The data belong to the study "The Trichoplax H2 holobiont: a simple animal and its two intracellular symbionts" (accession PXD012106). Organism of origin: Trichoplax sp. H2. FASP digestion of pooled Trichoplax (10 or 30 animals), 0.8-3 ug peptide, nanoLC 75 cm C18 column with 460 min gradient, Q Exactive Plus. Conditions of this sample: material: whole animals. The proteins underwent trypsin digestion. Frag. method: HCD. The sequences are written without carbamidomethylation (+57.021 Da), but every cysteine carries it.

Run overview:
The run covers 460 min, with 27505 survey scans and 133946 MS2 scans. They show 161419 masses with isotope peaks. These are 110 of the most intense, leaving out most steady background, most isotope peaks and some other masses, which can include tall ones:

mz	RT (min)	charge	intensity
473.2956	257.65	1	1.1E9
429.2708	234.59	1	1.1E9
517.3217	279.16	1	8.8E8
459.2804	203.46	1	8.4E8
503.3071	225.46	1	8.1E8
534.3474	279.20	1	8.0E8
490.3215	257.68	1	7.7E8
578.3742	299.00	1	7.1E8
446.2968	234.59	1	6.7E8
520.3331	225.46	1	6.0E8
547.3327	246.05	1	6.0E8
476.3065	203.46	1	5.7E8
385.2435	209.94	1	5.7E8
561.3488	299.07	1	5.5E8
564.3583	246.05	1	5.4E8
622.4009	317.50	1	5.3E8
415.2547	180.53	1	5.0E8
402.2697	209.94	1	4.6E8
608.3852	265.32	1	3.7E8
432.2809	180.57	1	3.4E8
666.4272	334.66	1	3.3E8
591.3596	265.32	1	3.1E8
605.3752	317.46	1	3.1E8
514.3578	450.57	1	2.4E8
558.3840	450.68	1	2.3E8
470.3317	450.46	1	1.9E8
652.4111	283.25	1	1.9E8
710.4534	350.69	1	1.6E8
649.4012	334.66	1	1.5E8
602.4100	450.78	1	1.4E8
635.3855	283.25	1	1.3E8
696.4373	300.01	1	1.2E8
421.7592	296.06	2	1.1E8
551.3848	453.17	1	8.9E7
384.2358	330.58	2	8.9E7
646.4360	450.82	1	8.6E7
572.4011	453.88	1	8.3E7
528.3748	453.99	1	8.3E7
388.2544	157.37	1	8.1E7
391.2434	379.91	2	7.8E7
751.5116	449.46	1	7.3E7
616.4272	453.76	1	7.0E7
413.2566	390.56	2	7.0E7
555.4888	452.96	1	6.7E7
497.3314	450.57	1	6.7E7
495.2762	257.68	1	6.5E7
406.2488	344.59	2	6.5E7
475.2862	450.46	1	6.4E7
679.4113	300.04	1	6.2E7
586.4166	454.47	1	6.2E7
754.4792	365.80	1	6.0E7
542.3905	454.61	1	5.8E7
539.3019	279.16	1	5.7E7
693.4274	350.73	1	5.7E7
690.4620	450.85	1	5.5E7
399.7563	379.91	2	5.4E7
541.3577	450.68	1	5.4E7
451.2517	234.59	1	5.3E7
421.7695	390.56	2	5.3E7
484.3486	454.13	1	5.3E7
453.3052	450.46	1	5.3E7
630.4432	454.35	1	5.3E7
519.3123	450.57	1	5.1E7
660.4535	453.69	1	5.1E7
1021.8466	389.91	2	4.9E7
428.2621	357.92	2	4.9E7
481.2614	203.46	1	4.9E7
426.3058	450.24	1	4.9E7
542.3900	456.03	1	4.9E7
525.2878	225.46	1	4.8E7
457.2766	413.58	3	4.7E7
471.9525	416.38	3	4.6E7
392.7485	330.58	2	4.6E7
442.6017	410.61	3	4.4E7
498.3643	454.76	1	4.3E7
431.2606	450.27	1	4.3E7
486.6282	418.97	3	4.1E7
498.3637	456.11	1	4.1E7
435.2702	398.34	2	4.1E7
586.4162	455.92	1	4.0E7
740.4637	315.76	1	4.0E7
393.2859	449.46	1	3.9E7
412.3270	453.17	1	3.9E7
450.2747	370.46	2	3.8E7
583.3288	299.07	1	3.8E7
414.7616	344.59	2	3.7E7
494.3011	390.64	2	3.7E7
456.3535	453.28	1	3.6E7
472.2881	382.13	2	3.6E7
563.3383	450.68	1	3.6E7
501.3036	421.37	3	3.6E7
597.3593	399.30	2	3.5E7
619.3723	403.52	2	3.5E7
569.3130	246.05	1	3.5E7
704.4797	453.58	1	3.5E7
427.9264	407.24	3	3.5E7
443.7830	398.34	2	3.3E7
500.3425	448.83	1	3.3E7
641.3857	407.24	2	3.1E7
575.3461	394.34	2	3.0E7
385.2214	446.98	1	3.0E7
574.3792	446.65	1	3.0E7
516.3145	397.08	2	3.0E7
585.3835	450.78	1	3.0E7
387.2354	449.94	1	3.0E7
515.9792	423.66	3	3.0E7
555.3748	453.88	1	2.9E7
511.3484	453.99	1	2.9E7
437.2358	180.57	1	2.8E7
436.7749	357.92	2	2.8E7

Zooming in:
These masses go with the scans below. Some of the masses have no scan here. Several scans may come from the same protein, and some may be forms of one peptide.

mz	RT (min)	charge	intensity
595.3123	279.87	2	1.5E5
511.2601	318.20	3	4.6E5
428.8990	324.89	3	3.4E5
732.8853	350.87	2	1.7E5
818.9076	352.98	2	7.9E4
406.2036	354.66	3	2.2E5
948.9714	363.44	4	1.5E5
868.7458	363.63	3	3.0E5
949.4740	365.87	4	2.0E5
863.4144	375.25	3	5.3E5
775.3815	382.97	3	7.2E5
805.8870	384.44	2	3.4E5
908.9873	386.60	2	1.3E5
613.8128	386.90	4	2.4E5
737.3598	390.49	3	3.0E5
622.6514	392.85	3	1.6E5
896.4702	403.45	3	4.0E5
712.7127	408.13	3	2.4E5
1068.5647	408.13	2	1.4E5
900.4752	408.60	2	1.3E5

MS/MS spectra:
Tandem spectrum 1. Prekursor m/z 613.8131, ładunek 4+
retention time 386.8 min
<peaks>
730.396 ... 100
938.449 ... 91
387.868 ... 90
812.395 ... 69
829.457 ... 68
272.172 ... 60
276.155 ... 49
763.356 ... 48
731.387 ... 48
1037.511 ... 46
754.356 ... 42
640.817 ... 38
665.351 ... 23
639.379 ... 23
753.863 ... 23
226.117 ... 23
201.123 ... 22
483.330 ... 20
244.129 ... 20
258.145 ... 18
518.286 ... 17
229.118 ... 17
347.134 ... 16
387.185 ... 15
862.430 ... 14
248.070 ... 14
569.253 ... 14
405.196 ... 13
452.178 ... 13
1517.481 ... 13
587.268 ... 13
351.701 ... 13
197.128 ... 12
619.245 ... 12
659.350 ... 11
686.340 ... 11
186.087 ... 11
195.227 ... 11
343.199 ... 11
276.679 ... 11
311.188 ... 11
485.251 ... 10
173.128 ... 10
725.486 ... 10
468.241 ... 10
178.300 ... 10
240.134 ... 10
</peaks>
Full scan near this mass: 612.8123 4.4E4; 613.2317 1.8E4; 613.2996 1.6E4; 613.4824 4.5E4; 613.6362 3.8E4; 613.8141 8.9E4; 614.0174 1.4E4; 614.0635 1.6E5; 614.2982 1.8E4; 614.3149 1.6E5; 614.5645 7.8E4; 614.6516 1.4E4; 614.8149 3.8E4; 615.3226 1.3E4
Best match: KLQISCVVEDDKVGTDFLEEK - 99%
Protein: Translation elongation factor EF1B beta/delta subunit guanine nucleotide exchange domain-containing protein (TRIADDRAFT_38008, B3S2B9, Trichoplax adhaerens)
Ions assigned: {"int. IS-CO": 173.128, "int. IS": 201.123, "int. VE": 229.118, "int. DK": 244.129, "int. SC": 248.070, "y2-H2O": 258.145, "y2": 276.155, "b5-H2O++": 276.679, "int. DKV": 343.199, "y3-H2O": 387.185, "y3": 405.196, "b4": 483.330, "y4": 518.286, "y11++": 640.817, "y5": 665.351, "b6": 730.396, "y13-H2O++": 753.863, "y13-NH3++": 754.356, "y6-NH3": 763.356, "y14++": 812.395, "b7": 829.457, "y8": 938.449, "y9": 1037.511}

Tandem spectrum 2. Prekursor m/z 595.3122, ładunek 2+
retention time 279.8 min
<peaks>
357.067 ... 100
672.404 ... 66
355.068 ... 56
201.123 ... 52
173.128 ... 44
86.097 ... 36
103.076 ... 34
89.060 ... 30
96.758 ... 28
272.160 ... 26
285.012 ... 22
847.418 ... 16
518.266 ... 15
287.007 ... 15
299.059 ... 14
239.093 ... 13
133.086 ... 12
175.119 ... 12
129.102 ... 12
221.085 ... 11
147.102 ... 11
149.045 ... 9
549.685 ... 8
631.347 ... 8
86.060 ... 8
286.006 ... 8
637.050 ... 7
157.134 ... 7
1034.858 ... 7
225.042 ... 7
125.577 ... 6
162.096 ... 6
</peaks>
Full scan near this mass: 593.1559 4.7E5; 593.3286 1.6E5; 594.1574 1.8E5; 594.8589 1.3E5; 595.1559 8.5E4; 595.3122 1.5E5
Best match: SLAADTIASNAR - 99%
Protein: Glucosamine-6-phosphate isomerase (TRIADDRAFT_33724, B3SD61, Trichoplax adhaerens)
Ions assigned: {"L/I immonium": 86.097, "a2": 173.128, "y1": 175.119, "b2": 201.123, "b3": 272.160, "y5": 518.266, "y6": 631.347, "y8": 847.418}

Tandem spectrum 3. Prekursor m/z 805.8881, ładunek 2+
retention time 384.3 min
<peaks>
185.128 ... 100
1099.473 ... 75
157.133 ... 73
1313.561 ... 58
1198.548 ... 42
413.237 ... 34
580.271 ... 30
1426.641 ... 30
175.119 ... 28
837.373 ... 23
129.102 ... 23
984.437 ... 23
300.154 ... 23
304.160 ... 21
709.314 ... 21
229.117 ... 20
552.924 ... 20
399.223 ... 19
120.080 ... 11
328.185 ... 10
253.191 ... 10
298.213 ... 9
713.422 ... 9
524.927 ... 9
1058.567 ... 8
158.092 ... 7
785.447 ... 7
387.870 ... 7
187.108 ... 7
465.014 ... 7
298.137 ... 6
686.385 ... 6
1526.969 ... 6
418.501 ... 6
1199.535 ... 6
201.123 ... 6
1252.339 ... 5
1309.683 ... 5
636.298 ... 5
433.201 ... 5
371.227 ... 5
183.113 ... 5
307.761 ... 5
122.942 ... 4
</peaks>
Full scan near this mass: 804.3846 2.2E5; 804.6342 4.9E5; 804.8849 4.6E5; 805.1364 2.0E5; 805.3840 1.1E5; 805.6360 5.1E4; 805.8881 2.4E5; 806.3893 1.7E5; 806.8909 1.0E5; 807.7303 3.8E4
Best match: LALDVDFQEFEER - 99%
Protein: N-acyl-aliphatic-L-amino acid amidohydrolase (TRIADDRAFT_50344, B3RWV3, Trichoplax adhaerens)
Ions assigned: {"F immonium": 120.080, "a2": 157.133, "y1-NH3": 158.092, "y1": 175.119, "b2": 185.128, "int. LD-CO": 201.123, "int. LD": 229.117, "b3": 298.213, "int. ALD": 300.154, "y2": 304.160, "int. LDV": 328.185, "int. ALDV": 399.223, "b4": 413.237, "y3": 433.201, "y4": 580.271, "y5": 709.314, "y6": 837.373, "y7": 984.437, "y8": 1099.473, "y9": 1198.548, "y10": 1313.561, "y11": 1426.641}

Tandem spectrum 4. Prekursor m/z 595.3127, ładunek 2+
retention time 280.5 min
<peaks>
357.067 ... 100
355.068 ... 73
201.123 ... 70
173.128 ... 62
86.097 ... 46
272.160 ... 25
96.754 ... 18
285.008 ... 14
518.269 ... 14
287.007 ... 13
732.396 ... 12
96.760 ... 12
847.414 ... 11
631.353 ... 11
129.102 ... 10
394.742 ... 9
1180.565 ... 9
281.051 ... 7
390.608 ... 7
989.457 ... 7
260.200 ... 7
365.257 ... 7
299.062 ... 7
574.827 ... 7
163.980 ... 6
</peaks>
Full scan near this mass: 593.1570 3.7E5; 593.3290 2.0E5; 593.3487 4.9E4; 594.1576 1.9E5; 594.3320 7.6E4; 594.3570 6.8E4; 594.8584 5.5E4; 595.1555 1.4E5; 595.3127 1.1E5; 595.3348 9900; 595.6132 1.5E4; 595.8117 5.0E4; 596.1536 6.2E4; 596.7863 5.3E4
The same precursor as scan 2. The peaks in common include scan 2's b2, b3, y5 and y6.
Best match: SLAADTIASNAR - 99%
Protein: Glucosamine-6-phosphate isomerase (TRIADDRAFT_33724, B3SD61, Trichoplax adhaerens)
Ions assigned: {"L/I immonium": 86.097, "a2": 173.128, "b2": 201.123, "b3": 272.160, "y5": 518.269, "y6": 631.353, "y7": 732.396}

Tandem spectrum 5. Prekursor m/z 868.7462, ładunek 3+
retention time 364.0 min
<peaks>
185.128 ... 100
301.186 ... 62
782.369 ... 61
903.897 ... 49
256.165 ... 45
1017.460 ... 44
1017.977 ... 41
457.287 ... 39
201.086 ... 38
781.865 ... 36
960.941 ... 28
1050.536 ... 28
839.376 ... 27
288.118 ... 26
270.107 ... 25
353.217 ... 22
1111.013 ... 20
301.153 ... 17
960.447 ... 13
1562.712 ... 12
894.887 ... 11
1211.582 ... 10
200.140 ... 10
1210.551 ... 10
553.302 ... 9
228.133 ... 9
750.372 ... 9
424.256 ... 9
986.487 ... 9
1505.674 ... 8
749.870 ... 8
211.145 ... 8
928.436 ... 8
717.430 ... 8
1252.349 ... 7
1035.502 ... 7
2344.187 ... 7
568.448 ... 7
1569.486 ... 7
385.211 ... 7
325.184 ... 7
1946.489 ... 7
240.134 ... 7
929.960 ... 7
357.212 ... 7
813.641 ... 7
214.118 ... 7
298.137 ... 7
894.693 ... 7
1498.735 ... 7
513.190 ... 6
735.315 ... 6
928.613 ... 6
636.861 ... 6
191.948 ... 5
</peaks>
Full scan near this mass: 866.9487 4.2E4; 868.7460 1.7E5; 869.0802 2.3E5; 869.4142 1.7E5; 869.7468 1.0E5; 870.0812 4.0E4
Best match: ALAESVNIEDGPNEDGEM(+15.99)FLRPGK - 99%
Protein: Cytochrome c1, heme protein, mitochondrial (TRIADDRAFT_37081, B3RJF4, Trichoplax adhaerens)
Ions assigned: {"b2": 185.128, "int. NI-CO": 200.140, "int. AE": 201.086, "int. VN": 214.118, "int. NI": 228.133, "b3": 256.165, "int. DGP": 270.107, "int. AES": 288.118, "y3": 301.186, "a4": 357.212, "b4": 385.211, "y4": 457.287, "int. PNEDG": 513.190, "b6-H2O": 553.302, "y6": 717.430, "y14-CH4SO++": 749.870, "y14-CH4SO++ iso1": 750.372, "y14++": 781.865, "y14++ iso1": 782.369, "y15++": 839.376, "y16-H2O++": 894.887, "y16++": 903.897, "y17-CH4SO++": 928.436, "y17++": 960.447, "y17++ iso1": 960.941, "y18++": 1017.460, "y9": 1050.536, "y22++": 1210.551, "y14": 1562.712}

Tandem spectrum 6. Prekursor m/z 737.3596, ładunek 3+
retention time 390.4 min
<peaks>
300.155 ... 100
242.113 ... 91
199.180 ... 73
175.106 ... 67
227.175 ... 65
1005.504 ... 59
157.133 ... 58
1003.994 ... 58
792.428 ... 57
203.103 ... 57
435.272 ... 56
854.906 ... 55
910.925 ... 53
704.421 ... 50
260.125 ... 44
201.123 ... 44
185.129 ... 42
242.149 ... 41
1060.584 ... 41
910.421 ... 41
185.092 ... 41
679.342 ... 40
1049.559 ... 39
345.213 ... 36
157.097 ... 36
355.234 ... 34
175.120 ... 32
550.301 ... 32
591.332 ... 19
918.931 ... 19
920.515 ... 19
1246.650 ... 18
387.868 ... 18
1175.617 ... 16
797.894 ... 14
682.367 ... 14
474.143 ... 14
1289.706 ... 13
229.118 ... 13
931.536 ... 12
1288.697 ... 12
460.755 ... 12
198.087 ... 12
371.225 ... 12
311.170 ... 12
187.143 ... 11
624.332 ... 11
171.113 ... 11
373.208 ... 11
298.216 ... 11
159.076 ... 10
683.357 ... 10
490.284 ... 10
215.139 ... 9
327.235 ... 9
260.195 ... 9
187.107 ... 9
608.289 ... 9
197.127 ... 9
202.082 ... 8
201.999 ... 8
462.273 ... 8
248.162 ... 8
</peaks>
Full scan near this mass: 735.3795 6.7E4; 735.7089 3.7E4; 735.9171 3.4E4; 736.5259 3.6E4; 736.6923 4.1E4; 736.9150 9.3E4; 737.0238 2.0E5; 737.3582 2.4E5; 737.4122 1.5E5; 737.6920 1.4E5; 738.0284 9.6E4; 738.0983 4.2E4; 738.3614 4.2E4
Best match: TTGLQDDDSNIEKIEDFLR as its M+1 isotope - 99%
Protein: GOLD domain-containing protein (TRIADDRAFT_19205, B3RLR4, Trichoplax adhaerens)
Ions assigned: {"int. TG": 159.076, "int. GL": 171.113, "a2": 175.106, "y1": 175.120, "b2-H2O": 185.092, "int. SN": 202.082, "b2": 203.103, "b3-H2O": 242.113, "int. LQ": 242.149, "b3": 260.125, "a4": 345.213, "b4": 373.208, "y3": 435.272, "y4": 550.301, "y5": 679.342, "y11++": 682.367, "y6": 792.428, "y14++": 854.906, "y15-NH3++": 910.421, "y15-NH3++ iso1": 910.925, "y15++": 918.931, "y7": 920.515, "y17++": 1003.994, "y8": 1049.559}

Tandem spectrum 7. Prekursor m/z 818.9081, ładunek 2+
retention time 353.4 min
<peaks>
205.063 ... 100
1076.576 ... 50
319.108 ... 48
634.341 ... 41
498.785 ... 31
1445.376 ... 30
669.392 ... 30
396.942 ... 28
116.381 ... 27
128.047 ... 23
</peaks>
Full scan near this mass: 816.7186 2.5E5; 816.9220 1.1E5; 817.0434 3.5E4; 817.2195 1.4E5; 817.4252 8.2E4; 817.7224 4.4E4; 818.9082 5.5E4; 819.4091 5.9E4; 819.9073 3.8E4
Best match: M(+15.99)GNLESELLATDTVK - 90%
Protein: Coiled-coil domain-containing protein 170 (TRIADDRAFT_57212, B3RYT9, Trichoplax adhaerens)
Ions assigned: {"b2": 205.063, "b3": 319.108, "y6": 634.341, "y10": 1076.576}

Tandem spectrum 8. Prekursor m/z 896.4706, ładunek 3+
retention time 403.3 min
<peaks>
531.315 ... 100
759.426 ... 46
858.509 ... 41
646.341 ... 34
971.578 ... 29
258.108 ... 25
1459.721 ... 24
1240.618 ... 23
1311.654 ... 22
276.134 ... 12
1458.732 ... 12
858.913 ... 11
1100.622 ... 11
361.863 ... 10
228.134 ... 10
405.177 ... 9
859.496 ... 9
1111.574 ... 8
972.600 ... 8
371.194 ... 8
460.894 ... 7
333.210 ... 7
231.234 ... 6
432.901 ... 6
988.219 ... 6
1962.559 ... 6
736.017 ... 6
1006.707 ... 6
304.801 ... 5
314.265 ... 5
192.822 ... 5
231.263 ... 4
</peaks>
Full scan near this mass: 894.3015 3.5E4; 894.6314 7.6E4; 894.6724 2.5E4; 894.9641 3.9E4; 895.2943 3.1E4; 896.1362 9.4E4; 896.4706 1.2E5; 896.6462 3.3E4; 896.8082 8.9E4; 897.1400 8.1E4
Best match: LNEDEIRQIEAFQELVLDPTSVK as its M+1 isotope - 99%
Protein: Caprin-1 dimerization domain-containing protein (TRIADDRAFT_62347, B3SDI8, Trichoplax adhaerens)
Ions assigned: {"b2": 228.134, "int. QE": 258.108, "int. FQ": 276.134, "y3": 333.210, "int. QIE": 371.194, "int. FQE": 405.177, "y5": 531.315, "y6": 646.341, "y7": 759.426, "y9": 971.578, "y10": 1100.622, "b9": 1111.574, "b10": 1240.618, "b11": 1311.654, "b12": 1458.732}

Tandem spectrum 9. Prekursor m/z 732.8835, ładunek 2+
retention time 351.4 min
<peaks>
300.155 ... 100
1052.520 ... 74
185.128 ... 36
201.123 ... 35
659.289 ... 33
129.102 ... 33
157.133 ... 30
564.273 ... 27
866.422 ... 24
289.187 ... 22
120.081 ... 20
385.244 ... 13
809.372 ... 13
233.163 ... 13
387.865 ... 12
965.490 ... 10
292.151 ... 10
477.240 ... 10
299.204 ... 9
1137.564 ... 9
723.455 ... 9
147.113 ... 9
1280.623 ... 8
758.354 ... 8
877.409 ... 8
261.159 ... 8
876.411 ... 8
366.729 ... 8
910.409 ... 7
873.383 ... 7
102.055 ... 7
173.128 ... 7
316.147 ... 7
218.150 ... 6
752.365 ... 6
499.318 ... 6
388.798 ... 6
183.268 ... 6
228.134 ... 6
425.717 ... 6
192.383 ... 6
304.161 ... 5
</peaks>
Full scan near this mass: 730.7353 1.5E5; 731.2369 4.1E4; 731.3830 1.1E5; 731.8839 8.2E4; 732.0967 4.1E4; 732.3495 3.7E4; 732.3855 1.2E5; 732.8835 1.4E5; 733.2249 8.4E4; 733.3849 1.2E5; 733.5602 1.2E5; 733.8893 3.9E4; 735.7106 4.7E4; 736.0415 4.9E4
Best match: LADISVDDSFIAAK - 99%
Protein: EF-hand domain-containing protein (TRIADDRAFT_53313, B3RNW2, Trichoplax adhaerens)
Ions assigned: {"F immonium": 120.081, "y1-H2O": 129.102, "y1": 147.113, "a2": 157.133, "b2": 185.128, "y2-NH3": 201.123, "y2": 218.150, "int. FI-CO": 233.163, "int. FI": 261.159, "y3": 289.187, "b3": 300.155, "int. DIS": 316.147, "y4-NH3": 385.244, "y8": 866.422, "y9": 965.490, "y10": 1052.520, "y12": 1280.623}

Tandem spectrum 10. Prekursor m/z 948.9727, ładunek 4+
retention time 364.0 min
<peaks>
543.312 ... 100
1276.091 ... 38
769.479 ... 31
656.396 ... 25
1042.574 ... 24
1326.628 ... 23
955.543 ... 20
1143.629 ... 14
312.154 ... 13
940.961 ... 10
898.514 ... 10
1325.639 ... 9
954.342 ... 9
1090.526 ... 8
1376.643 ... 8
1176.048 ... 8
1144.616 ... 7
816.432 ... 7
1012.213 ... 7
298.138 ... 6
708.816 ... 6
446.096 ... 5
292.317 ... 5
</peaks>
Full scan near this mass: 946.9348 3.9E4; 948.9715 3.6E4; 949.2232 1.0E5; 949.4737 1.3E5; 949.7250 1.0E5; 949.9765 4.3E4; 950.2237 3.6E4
Best match: VTEPVKEEPQQETVERPSN(+0.98)GDAEVTSGELLPAEVK - 75%; VTEPVKEEPQ(+0.98)QETVERPSNGDAEVTSGELLPAEVK - 5%; VTEPVKEEPQQ(+0.98)ETVERPSNGDAEVTSGELLPAEVK - 5%
The site of the modification is ambiguous.
Protein: Caprin-1 dimerization domain-containing protein (TRIADDRAFT_62347, B3SDI8, Trichoplax adhaerens)
Ions assigned, taking the likeliest candidate: {"int. PAE": 298.138, "b3-H2O": 312.154, "y5": 543.312, "y6": 656.396, "y7": 769.479, "y8": 898.514, "y9": 955.543, "y10": 1042.574, "y11": 1143.629, "b21++": 1176.048, "b23++": 1276.091}

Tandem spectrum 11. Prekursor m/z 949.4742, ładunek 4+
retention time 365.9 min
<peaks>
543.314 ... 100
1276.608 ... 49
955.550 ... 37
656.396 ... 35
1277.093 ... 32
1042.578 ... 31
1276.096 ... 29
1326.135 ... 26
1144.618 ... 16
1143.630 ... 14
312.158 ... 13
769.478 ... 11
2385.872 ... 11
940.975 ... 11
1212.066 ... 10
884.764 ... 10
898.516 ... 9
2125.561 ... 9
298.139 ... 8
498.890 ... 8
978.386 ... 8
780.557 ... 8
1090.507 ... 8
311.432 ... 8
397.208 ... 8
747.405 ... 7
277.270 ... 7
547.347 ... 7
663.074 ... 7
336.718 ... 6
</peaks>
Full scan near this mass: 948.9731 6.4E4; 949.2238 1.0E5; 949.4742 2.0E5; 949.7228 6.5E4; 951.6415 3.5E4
Best match: VTEPVKEEPQQETVERPSN(+0.98)GDAEVTSGELLPAEVK as its M+2 isotope - 50%
Protein: Caprin-1 dimerization domain-containing protein (TRIADDRAFT_62347, B3SDI8, Trichoplax adhaerens), if the peptide is right
Ions assigned: {"int. PAE": 298.139, "b3-H2O": 312.158, "int. PAEV": 397.208, "y5": 543.314, "y6": 656.396, "y7": 769.478, "y8": 898.516, "y9": 955.550, "y10": 1042.578, "y11": 1143.630, "b23++": 1276.096, "b23++ iso1": 1276.608}

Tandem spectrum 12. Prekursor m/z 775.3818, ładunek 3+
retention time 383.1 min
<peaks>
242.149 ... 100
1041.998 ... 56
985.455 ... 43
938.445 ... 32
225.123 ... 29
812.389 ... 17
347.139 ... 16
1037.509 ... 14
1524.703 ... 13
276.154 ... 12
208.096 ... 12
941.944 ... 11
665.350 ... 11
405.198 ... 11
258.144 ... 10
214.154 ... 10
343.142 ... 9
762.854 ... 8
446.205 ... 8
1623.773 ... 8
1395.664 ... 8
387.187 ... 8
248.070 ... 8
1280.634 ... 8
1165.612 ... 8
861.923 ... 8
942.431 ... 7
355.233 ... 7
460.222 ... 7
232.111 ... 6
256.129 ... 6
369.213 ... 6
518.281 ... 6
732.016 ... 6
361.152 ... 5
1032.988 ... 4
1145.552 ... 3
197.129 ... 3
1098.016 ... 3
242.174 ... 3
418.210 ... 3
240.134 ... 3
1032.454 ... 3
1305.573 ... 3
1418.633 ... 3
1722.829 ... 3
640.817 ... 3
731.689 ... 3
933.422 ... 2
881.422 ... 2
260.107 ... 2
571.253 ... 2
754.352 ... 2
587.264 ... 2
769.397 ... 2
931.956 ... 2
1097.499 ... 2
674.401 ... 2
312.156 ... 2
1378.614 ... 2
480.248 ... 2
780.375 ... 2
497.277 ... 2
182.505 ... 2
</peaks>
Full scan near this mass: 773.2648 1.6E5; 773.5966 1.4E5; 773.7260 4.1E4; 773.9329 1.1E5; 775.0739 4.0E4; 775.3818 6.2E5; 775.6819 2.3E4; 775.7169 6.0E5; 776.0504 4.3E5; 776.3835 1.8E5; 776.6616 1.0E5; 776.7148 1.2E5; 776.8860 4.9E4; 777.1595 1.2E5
Against scan 1, the neutral mass is about 128.10 Da lighter. The peaks in common include that scan's y2, y3, y4, y5, y8, y9, y11++ and y14++. Moved by the same mass: scan 1's b4 to 355.233 (b3 here).
Best match: LQISCVVEDDKVGTDFLEEK - 99%
Protein: Translation elongation factor EF1B beta/delta subunit guanine nucleotide exchange domain-containing protein (TRIADDRAFT_38008, B3S2B9, Trichoplax adhaerens)
Ions assigned: {"a2": 214.154, "b2-NH3": 225.123, "int. CV-CO": 232.111, "b2": 242.149, "int. SC": 248.070, "y2-H2O": 258.144, "int. CV": 260.107, "y2": 276.154, "int. ISC-H2O": 343.142, "int. SCV": 347.139, "b3": 355.233, "int. ISC": 361.152, "y3-H2O": 387.187, "y3": 405.198, "int. SCVV": 446.205, "int. ISCV": 460.222, "y4": 518.281, "y11++": 640.817, "y5": 665.350, "y13++": 762.854, "y6": 780.375, "y14++": 812.389, "y15++": 861.923, "y7": 881.422, "y16-NH3++": 933.422, "y8": 938.445, "y16++": 941.944, "y17++": 985.455, "y18-H2O++": 1032.988, "y9": 1037.509, "y18++": 1041.998, "y10": 1165.612, "y11": 1280.634, "y12": 1395.664, "y13": 1524.703, "y14": 1623.773, "y15": 1722.829}

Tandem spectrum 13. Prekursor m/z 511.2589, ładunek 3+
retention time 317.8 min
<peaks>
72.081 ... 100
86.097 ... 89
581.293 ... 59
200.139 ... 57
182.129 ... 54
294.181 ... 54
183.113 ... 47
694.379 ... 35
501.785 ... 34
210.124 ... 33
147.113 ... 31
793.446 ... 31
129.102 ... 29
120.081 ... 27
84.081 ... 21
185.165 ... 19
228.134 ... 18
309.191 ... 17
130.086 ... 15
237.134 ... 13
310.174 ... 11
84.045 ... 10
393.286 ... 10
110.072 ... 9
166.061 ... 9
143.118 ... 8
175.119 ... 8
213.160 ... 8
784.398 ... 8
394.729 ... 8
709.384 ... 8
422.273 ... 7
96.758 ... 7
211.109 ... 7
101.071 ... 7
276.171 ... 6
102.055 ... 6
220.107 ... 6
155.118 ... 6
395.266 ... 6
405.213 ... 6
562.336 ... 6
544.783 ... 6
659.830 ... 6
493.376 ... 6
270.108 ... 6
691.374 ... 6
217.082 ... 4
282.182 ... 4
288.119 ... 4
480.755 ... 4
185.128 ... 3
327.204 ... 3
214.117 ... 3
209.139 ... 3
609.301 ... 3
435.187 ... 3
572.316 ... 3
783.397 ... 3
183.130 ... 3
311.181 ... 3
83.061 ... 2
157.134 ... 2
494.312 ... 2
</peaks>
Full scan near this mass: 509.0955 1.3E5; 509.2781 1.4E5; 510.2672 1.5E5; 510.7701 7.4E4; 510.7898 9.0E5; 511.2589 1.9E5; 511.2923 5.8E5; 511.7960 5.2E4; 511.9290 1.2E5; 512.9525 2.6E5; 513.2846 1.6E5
Best match: VNTEQGDFVGRPGR - 90%
Protein: Uncharacterized protein (TRIADDRAFT_60898, B3S9G4, Trichoplax adhaerens)
Ions assigned: {"V immonium": 72.081, "E-H2O immonium": 84.045, "Q immonium": 101.071, "E immonium": 102.055, "F immonium": 120.081, "y1": 175.119, "b2": 214.117, "y3-H2O": 311.181, "y7++": 394.729, "y9++": 480.755, "y10++": 544.783, "y11++": 609.301, "y12++": 659.830}

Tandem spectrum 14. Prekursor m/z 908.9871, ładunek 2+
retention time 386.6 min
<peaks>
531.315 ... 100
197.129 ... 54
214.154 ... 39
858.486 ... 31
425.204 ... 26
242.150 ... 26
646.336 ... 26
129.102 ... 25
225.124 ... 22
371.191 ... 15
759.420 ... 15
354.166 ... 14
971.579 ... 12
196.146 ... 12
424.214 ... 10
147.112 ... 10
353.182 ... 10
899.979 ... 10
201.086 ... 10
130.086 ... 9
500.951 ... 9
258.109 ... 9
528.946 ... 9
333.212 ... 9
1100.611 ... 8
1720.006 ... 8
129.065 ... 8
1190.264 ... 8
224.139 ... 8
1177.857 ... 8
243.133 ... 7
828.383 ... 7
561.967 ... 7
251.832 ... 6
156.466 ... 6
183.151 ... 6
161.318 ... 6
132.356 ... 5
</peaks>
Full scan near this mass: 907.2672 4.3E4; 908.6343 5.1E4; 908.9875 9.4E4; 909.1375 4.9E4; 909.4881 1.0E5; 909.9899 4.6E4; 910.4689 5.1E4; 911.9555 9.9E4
Best match: QIEAFQELVLDPTSVK - 99%
Protein: Caprin-1 dimerization domain-containing protein (TRIADDRAFT_62347, B3SDI8, Trichoplax adhaerens)
Ions assigned: {"y1-H2O": 129.102, "y1-NH3": 130.086, "y1": 147.112, "int. EA": 201.086, "a2": 214.154, "b2-H2O": 224.139, "b2-NH3": 225.124, "b2": 242.150, "int. IE": 243.133, "int. QE": 258.109, "y3": 333.212, "b3-H2O": 353.182, "b3-NH3": 354.166, "b3": 371.191, "b4-H2O": 424.214, "b4-NH3": 425.204, "y5": 531.315, "y6": 646.336, "y7": 759.420, "b7-H2O": 828.383, "y8": 858.486, "prec-H2O++": 899.979, "y9": 971.579, "y10": 1100.611}

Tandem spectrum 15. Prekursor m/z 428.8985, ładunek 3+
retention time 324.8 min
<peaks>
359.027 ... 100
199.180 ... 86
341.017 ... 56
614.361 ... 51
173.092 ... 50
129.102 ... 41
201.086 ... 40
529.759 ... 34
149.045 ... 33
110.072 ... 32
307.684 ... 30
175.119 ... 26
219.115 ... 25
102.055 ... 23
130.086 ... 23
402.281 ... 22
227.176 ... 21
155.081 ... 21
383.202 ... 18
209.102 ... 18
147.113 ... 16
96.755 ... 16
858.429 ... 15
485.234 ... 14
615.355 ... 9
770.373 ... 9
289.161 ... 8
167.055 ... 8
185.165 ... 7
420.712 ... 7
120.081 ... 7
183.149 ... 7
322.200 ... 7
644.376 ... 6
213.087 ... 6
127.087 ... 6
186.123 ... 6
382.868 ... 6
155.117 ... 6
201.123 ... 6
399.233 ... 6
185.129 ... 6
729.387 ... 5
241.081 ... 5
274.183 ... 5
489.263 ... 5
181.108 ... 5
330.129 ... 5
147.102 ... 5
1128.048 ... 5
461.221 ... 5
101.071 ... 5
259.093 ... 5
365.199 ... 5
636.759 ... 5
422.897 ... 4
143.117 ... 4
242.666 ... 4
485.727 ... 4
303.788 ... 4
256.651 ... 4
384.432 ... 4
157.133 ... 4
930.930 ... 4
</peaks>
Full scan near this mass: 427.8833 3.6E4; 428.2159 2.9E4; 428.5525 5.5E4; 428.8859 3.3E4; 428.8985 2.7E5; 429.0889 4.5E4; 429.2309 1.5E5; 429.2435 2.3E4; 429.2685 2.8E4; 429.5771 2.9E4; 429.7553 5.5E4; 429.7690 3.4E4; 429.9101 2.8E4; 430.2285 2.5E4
Best match: LLAEEDPDKVR - 99%
Protein: PAT complex subunit CCDC47 (TRIADDRAFT_55006, B3RQI9, Trichoplax adhaerens)
Ions assigned: {"E immonium": 102.055, "y1": 175.119, "a2": 199.180, "b2": 227.176, "y2": 274.183, "y5++": 307.684, "int. AEE": 330.129, "y6++": 365.199, "y3": 402.281, "y7-H2O++": 420.712, "prec-H2O+++": 422.897, "y8-H2O++": 485.234, "y8-NH3++": 485.727, "y9++": 529.759, "y5": 614.361, "y6": 729.387, "y7": 858.429}

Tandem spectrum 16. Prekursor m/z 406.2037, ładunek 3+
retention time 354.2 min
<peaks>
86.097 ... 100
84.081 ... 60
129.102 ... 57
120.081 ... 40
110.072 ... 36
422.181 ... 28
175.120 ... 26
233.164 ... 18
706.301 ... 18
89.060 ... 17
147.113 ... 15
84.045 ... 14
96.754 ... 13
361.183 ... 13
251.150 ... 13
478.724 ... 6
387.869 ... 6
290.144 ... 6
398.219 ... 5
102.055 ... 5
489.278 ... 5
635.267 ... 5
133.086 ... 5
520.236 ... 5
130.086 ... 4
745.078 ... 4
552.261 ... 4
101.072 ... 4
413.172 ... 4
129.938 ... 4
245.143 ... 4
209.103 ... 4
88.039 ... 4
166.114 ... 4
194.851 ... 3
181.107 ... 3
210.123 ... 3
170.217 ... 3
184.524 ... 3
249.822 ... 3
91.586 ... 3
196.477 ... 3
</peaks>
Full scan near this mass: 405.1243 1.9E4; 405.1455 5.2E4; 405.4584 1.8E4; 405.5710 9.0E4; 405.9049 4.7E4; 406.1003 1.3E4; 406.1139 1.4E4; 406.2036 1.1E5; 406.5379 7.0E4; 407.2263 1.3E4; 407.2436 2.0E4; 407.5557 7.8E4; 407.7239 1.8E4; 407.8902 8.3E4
Best match: LFLHADTEDR - 99%
Protein: Vta1/callose synthase N-terminal domain-containing protein (TRIADDRAFT_31759, B3S9N1, Trichoplax adhaerens)
Ions assigned: {"E-H2O immonium": 84.045, "L/I immonium": 86.097, "D immonium": 88.039, "E immonium": 102.055, "H immonium": 110.072, "F immonium": 120.081, "y1": 175.120, "int. HA-CO": 181.107, "int. HA": 209.103, "a2": 233.164, "int. LH": 251.150, "y2": 290.144, "int. FLH": 398.219, "y7-H2O++": 413.172, "y7++": 422.181, "y8++": 478.724, "y4": 520.236, "y9++": 552.261, "y5": 635.267, "y6": 706.301}

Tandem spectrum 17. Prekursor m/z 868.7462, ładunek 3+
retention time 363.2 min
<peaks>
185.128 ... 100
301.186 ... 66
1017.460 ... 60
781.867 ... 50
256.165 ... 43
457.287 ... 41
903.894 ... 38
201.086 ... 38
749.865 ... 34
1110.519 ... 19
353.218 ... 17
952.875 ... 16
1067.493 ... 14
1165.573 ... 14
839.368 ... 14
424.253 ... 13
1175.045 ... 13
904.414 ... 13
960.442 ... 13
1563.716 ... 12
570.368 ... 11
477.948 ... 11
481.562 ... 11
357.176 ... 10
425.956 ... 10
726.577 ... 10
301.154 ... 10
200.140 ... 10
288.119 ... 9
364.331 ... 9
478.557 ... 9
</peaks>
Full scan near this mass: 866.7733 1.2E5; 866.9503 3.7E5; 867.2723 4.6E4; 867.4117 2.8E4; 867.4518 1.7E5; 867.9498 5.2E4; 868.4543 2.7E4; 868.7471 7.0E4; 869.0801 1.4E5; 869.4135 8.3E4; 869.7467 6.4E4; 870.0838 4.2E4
Same precursor as scan 5. Recurring here: that scan's b3, y3, y4, y14++, y15++, y16++, y17++ and y18++.
Best match: ALAESVNIEDGPNEDGEM(+15.99)FLRPGK - 99%
Protein: Cytochrome c1, heme protein, mitochondrial (TRIADDRAFT_37081, B3RJF4, Trichoplax adhaerens)
Ions assigned: {"b2": 185.128, "int. AE": 201.086, "b3": 256.165, "int. AES": 288.119, "y3": 301.186, "int. NIE": 357.176, "y4": 457.287, "y5": 570.368, "y14-CH4SO++": 749.865, "y14++": 781.867, "y15++": 839.368, "y16++": 903.894, "y17++": 960.442, "y18++": 1017.460, "y20++": 1110.519, "y10": 1165.573, "y21++": 1175.045}

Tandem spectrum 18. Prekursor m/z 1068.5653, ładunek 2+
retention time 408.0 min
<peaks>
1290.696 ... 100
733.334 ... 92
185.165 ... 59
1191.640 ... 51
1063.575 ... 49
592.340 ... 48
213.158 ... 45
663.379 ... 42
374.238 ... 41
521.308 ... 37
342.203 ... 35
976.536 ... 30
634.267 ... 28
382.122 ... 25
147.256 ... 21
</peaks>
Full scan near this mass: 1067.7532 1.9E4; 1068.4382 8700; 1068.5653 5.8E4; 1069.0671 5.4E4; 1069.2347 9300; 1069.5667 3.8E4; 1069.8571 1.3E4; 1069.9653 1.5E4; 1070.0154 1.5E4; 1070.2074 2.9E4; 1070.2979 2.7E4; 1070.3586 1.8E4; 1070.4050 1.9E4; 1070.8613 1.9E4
Best match: IVEFEDLVQSVDVAAFNKL - 99%
Protein: Translation elongation factor EF1B beta/delta subunit guanine nucleotide exchange domain-containing protein (TRIADDRAFT_38008, B3S2B9, Trichoplax adhaerens)
Ions assigned: {"a2": 185.165, "b2": 213.158, "b3": 342.203, "y3": 374.238, "y4": 521.308, "y5": 592.340, "y6": 663.379, "b6": 733.334, "y9": 976.536, "y10": 1063.575, "y11": 1191.640, "y12": 1290.696}

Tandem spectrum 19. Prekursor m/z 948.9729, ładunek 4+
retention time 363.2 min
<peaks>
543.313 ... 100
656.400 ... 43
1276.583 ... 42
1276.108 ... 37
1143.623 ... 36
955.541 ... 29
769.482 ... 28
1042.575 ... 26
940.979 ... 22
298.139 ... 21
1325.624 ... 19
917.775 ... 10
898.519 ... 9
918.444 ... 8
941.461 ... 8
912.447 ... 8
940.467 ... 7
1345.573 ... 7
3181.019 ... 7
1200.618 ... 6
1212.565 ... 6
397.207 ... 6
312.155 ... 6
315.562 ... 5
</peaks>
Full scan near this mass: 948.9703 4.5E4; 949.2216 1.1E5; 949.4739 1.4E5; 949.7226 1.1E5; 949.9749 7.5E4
Best match: VTEPVKEEPQQETVERPSN(+0.98)GDAEVTSGELLPAEVK - 85%
Protein: Caprin-1 dimerization domain-containing protein (TRIADDRAFT_62347, B3SDI8, Trichoplax adhaerens)
Ions assigned: {"int. PAE": 298.139, "b3-H2O": 312.155, "int. PAEV": 397.207, "y5": 543.313, "y6": 656.400, "y7": 769.482, "y8": 898.519, "b25+++": 917.775, "b16++": 940.467, "y9": 955.541, "y10": 1042.575, "y11": 1143.623, "b23++": 1276.108, "b24++": 1325.624}

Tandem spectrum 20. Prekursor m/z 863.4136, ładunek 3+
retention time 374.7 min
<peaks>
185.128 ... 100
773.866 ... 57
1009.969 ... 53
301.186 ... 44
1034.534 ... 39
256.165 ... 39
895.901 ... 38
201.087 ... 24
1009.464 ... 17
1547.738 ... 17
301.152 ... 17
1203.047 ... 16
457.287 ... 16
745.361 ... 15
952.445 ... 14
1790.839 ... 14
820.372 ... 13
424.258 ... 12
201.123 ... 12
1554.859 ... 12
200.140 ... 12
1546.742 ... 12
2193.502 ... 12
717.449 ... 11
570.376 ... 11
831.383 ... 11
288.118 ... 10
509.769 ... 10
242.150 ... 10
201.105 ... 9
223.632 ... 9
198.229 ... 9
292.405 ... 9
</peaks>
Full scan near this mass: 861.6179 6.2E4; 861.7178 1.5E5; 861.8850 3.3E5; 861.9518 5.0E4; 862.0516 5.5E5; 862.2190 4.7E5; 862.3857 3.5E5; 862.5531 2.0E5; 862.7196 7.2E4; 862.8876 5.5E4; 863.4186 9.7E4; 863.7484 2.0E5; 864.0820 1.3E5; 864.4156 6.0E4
Compared with scan 5, the neutral mass is about 16.00 Da lighter. Recurring here: scan 5's b2, b3, y3 and y4. Shifted by that mass, divided by the ion's charge: that scan's y9 to 1034.534, y14 to 1546.742, y14++ to 773.866, y15++ to 831.383, y16++ to 895.901.
Best match: ALAESVNIEDGPNEDGEMFLRPGK - 99%
Protein: Cytochrome c1, heme protein, mitochondrial (TRIADDRAFT_37081, B3RJF4, Trichoplax adhaerens)
Ions assigned: {"b2": 185.128, "int. AE": 201.087, "b3": 256.165, "int. AES": 288.118, "int. SVN": 301.152, "y3": 301.186, "y4": 457.287, "y5": 570.376, "y6": 717.449, "y13++": 745.361, "y14++": 773.866, "y15++": 831.383, "y16++": 895.901, "y17++": 952.445, "y18++": 1009.464, "y9": 1034.534, "y14": 1546.742, "y14 iso1": 1547.738}

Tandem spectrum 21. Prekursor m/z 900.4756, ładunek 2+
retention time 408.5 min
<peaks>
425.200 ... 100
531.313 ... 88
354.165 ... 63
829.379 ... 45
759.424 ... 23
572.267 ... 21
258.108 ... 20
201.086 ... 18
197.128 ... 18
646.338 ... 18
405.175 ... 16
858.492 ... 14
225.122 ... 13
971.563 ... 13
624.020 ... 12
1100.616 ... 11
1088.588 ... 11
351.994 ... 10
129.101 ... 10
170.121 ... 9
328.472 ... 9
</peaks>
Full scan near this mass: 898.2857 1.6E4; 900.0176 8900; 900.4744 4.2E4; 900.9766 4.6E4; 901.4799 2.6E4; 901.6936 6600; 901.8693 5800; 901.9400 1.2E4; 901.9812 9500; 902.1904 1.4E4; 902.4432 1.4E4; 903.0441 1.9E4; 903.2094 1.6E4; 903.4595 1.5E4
Relative to scan 14, this peptide measures about 17.02 Da lighter. The peaks in common include scan 14's y5, y6, y7, y8, y9 and y10. Moved by the same mass: that scan's b2 to 225.122, b3 to 354.165.
Best match: (-17.03)-QIEAFQELVLDPTSVK - 99%
Protein: Caprin-1 dimerization domain-containing protein (TRIADDRAFT_62347, B3SDI8, Trichoplax adhaerens)
Ions assigned: {"y1-H2O": 129.101, "a2": 197.128, "int. EA": 201.086, "b2": 225.122, "int. QE": 258.108, "b3": 354.165, "int. FQE": 405.175, "b4": 425.200, "y5": 531.313, "b5": 572.267, "y6": 646.338, "y7": 759.424, "b7": 829.379, "y8": 858.492, "y9": 971.563, "y10": 1100.616}

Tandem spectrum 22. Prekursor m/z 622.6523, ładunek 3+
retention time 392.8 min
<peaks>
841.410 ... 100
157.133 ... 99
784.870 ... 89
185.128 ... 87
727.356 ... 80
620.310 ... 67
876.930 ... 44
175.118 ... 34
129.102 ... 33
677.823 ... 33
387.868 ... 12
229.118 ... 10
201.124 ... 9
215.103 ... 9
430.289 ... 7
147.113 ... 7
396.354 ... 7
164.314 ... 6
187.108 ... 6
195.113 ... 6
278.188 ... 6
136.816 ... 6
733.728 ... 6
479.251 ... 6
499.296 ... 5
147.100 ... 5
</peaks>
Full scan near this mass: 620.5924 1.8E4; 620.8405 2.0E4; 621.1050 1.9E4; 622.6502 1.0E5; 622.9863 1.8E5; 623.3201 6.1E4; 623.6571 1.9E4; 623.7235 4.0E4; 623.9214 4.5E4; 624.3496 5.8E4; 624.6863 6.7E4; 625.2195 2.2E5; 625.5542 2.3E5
Best match: LALDVDFQEFEERVR - 99%
Protein: N-acyl-aliphatic-L-amino acid amidohydrolase (TRIADDRAFT_50344, B3RWV3, Trichoplax adhaerens)
Ions assigned: {"a2": 157.133, "y1": 175.118, "b2": 185.128, "int. DV-CO": 187.108, "int. LD-CO": 201.124, "int. DV": 215.103, "int. LD": 229.118, "y3": 430.289, "y9++": 620.310, "y10++": 677.823, "y11++": 727.356, "y12++": 784.870, "y13++": 841.410, "y14++": 876.930}

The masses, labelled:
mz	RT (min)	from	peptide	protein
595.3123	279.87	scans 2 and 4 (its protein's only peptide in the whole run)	SLAADTIASNAR	Glucosamine-6-phosphate isomerase (B3SD61) (rests on one peptide)
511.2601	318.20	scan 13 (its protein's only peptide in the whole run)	VNTEQGDFVGRPGR	Uncharacterized protein (B3S9G4) (rests on one peptide)
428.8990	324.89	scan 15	LLAEEDPDKVR	PAT complex subunit CCDC47 (B3RQI9)
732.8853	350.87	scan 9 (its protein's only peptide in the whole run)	LADISVDDSFIAAK	EF-hand domain-containing protein (B3RNW2) (rests on one peptide)
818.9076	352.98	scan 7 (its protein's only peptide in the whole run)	M(+15.99)GNLESELLATDTVK	Coiled-coil domain-containing protein 170 (B3RYT9) (rests on one peptide)
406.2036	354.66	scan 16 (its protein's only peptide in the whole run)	LFLHADTEDR	Vta1/callose synthase N-terminal domain-containing protein (B3S9N1) (rests on one peptide)
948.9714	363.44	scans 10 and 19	VTEPVKEEPQQETVERPSN(+0.98)GDAEVTSGELLPAEVK	Caprin-1 dimerization domain-containing protein (B3SDI8)
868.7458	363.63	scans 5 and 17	ALAESVNIEDGPNEDGEM(+15.99)FLRPGK	Cytochrome c1, heme protein, mitochondrial (B3RJF4)
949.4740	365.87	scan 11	VTEPVKEEPQQETVERPSN(+0.98)GDAEVTSGELLPAEVK as its M+2 isotope (uncertain)	Caprin-1 dimerization domain-containing protein (B3SDI8), if the peptide is right
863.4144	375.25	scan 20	ALAESVNIEDGPNEDGEMFLRPGK	Cytochrome c1, heme protein, mitochondrial (B3RJF4)
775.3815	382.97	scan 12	LQISCVVEDDKVGTDFLEEK	Translation elongation factor EF1B beta/delta subunit guanine nucleotide exchange domain-containing protein (B3S2B9)
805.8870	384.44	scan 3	LALDVDFQEFEER	N-acyl-aliphatic-L-amino acid amidohydrolase (B3RWV3)
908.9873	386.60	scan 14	QIEAFQELVLDPTSVK	Caprin-1 dimerization domain-containing protein (B3SDI8)
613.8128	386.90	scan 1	KLQISCVVEDDKVGTDFLEEK	Translation elongation factor EF1B beta/delta subunit guanine nucleotide exchange domain-containing protein (B3S2B9)
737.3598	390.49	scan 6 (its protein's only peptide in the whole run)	TTGLQDDDSNIEKIEDFLR as its M+1 isotope	GOLD domain-containing protein (B3RLR4) (rests on one peptide)
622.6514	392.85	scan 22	LALDVDFQEFEERVR	N-acyl-aliphatic-L-amino acid amidohydrolase (B3RWV3)
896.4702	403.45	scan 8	LNEDEIRQIEAFQELVLDPTSVK as its M+1 isotope	Caprin-1 dimerization domain-containing protein (B3SDI8)
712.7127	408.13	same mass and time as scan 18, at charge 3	IVEFEDLVQSVDVAAFNKL	Translation elongation factor EF1B beta/delta subunit guanine nucleotide exchange domain-containing protein (B3S2B9)
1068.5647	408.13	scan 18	IVEFEDLVQSVDVAAFNKL	Translation elongation factor EF1B beta/delta subunit guanine nucleotide exchange domain-containing protein (B3S2B9)
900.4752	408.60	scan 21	(-17.03)-QIEAFQELVLDPTSVK	Caprin-1 dimerization domain-containing protein (B3SDI8)

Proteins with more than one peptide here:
- Scans 1, 12 and 18: 3 peptides of Translation elongation factor EF1B beta/delta subunit guanine nucleotide exchange domain-containing protein (TRIADDRAFT_38008, B3S2B9, Trichoplax adhaerens). These scans cover residues 57-96 of its 96 residues.
- Scans 3 and 22: 2 peptides of N-acyl-aliphatic-L-amino acid amidohydrolase (TRIADDRAFT_50344, B3RWV3, Trichoplax adhaerens). These scans cover residues 271-285 of its 396 residues.
- Scans 8, 10, 14, 19 and 21: 3 peptides of Caprin-1 dimerization domain-containing protein (TRIADDRAFT_62347, B3SDI8, Trichoplax adhaerens). These scans cover residues 153-175 and 221-255 of its 396 residues. Scan 11 may belong here too.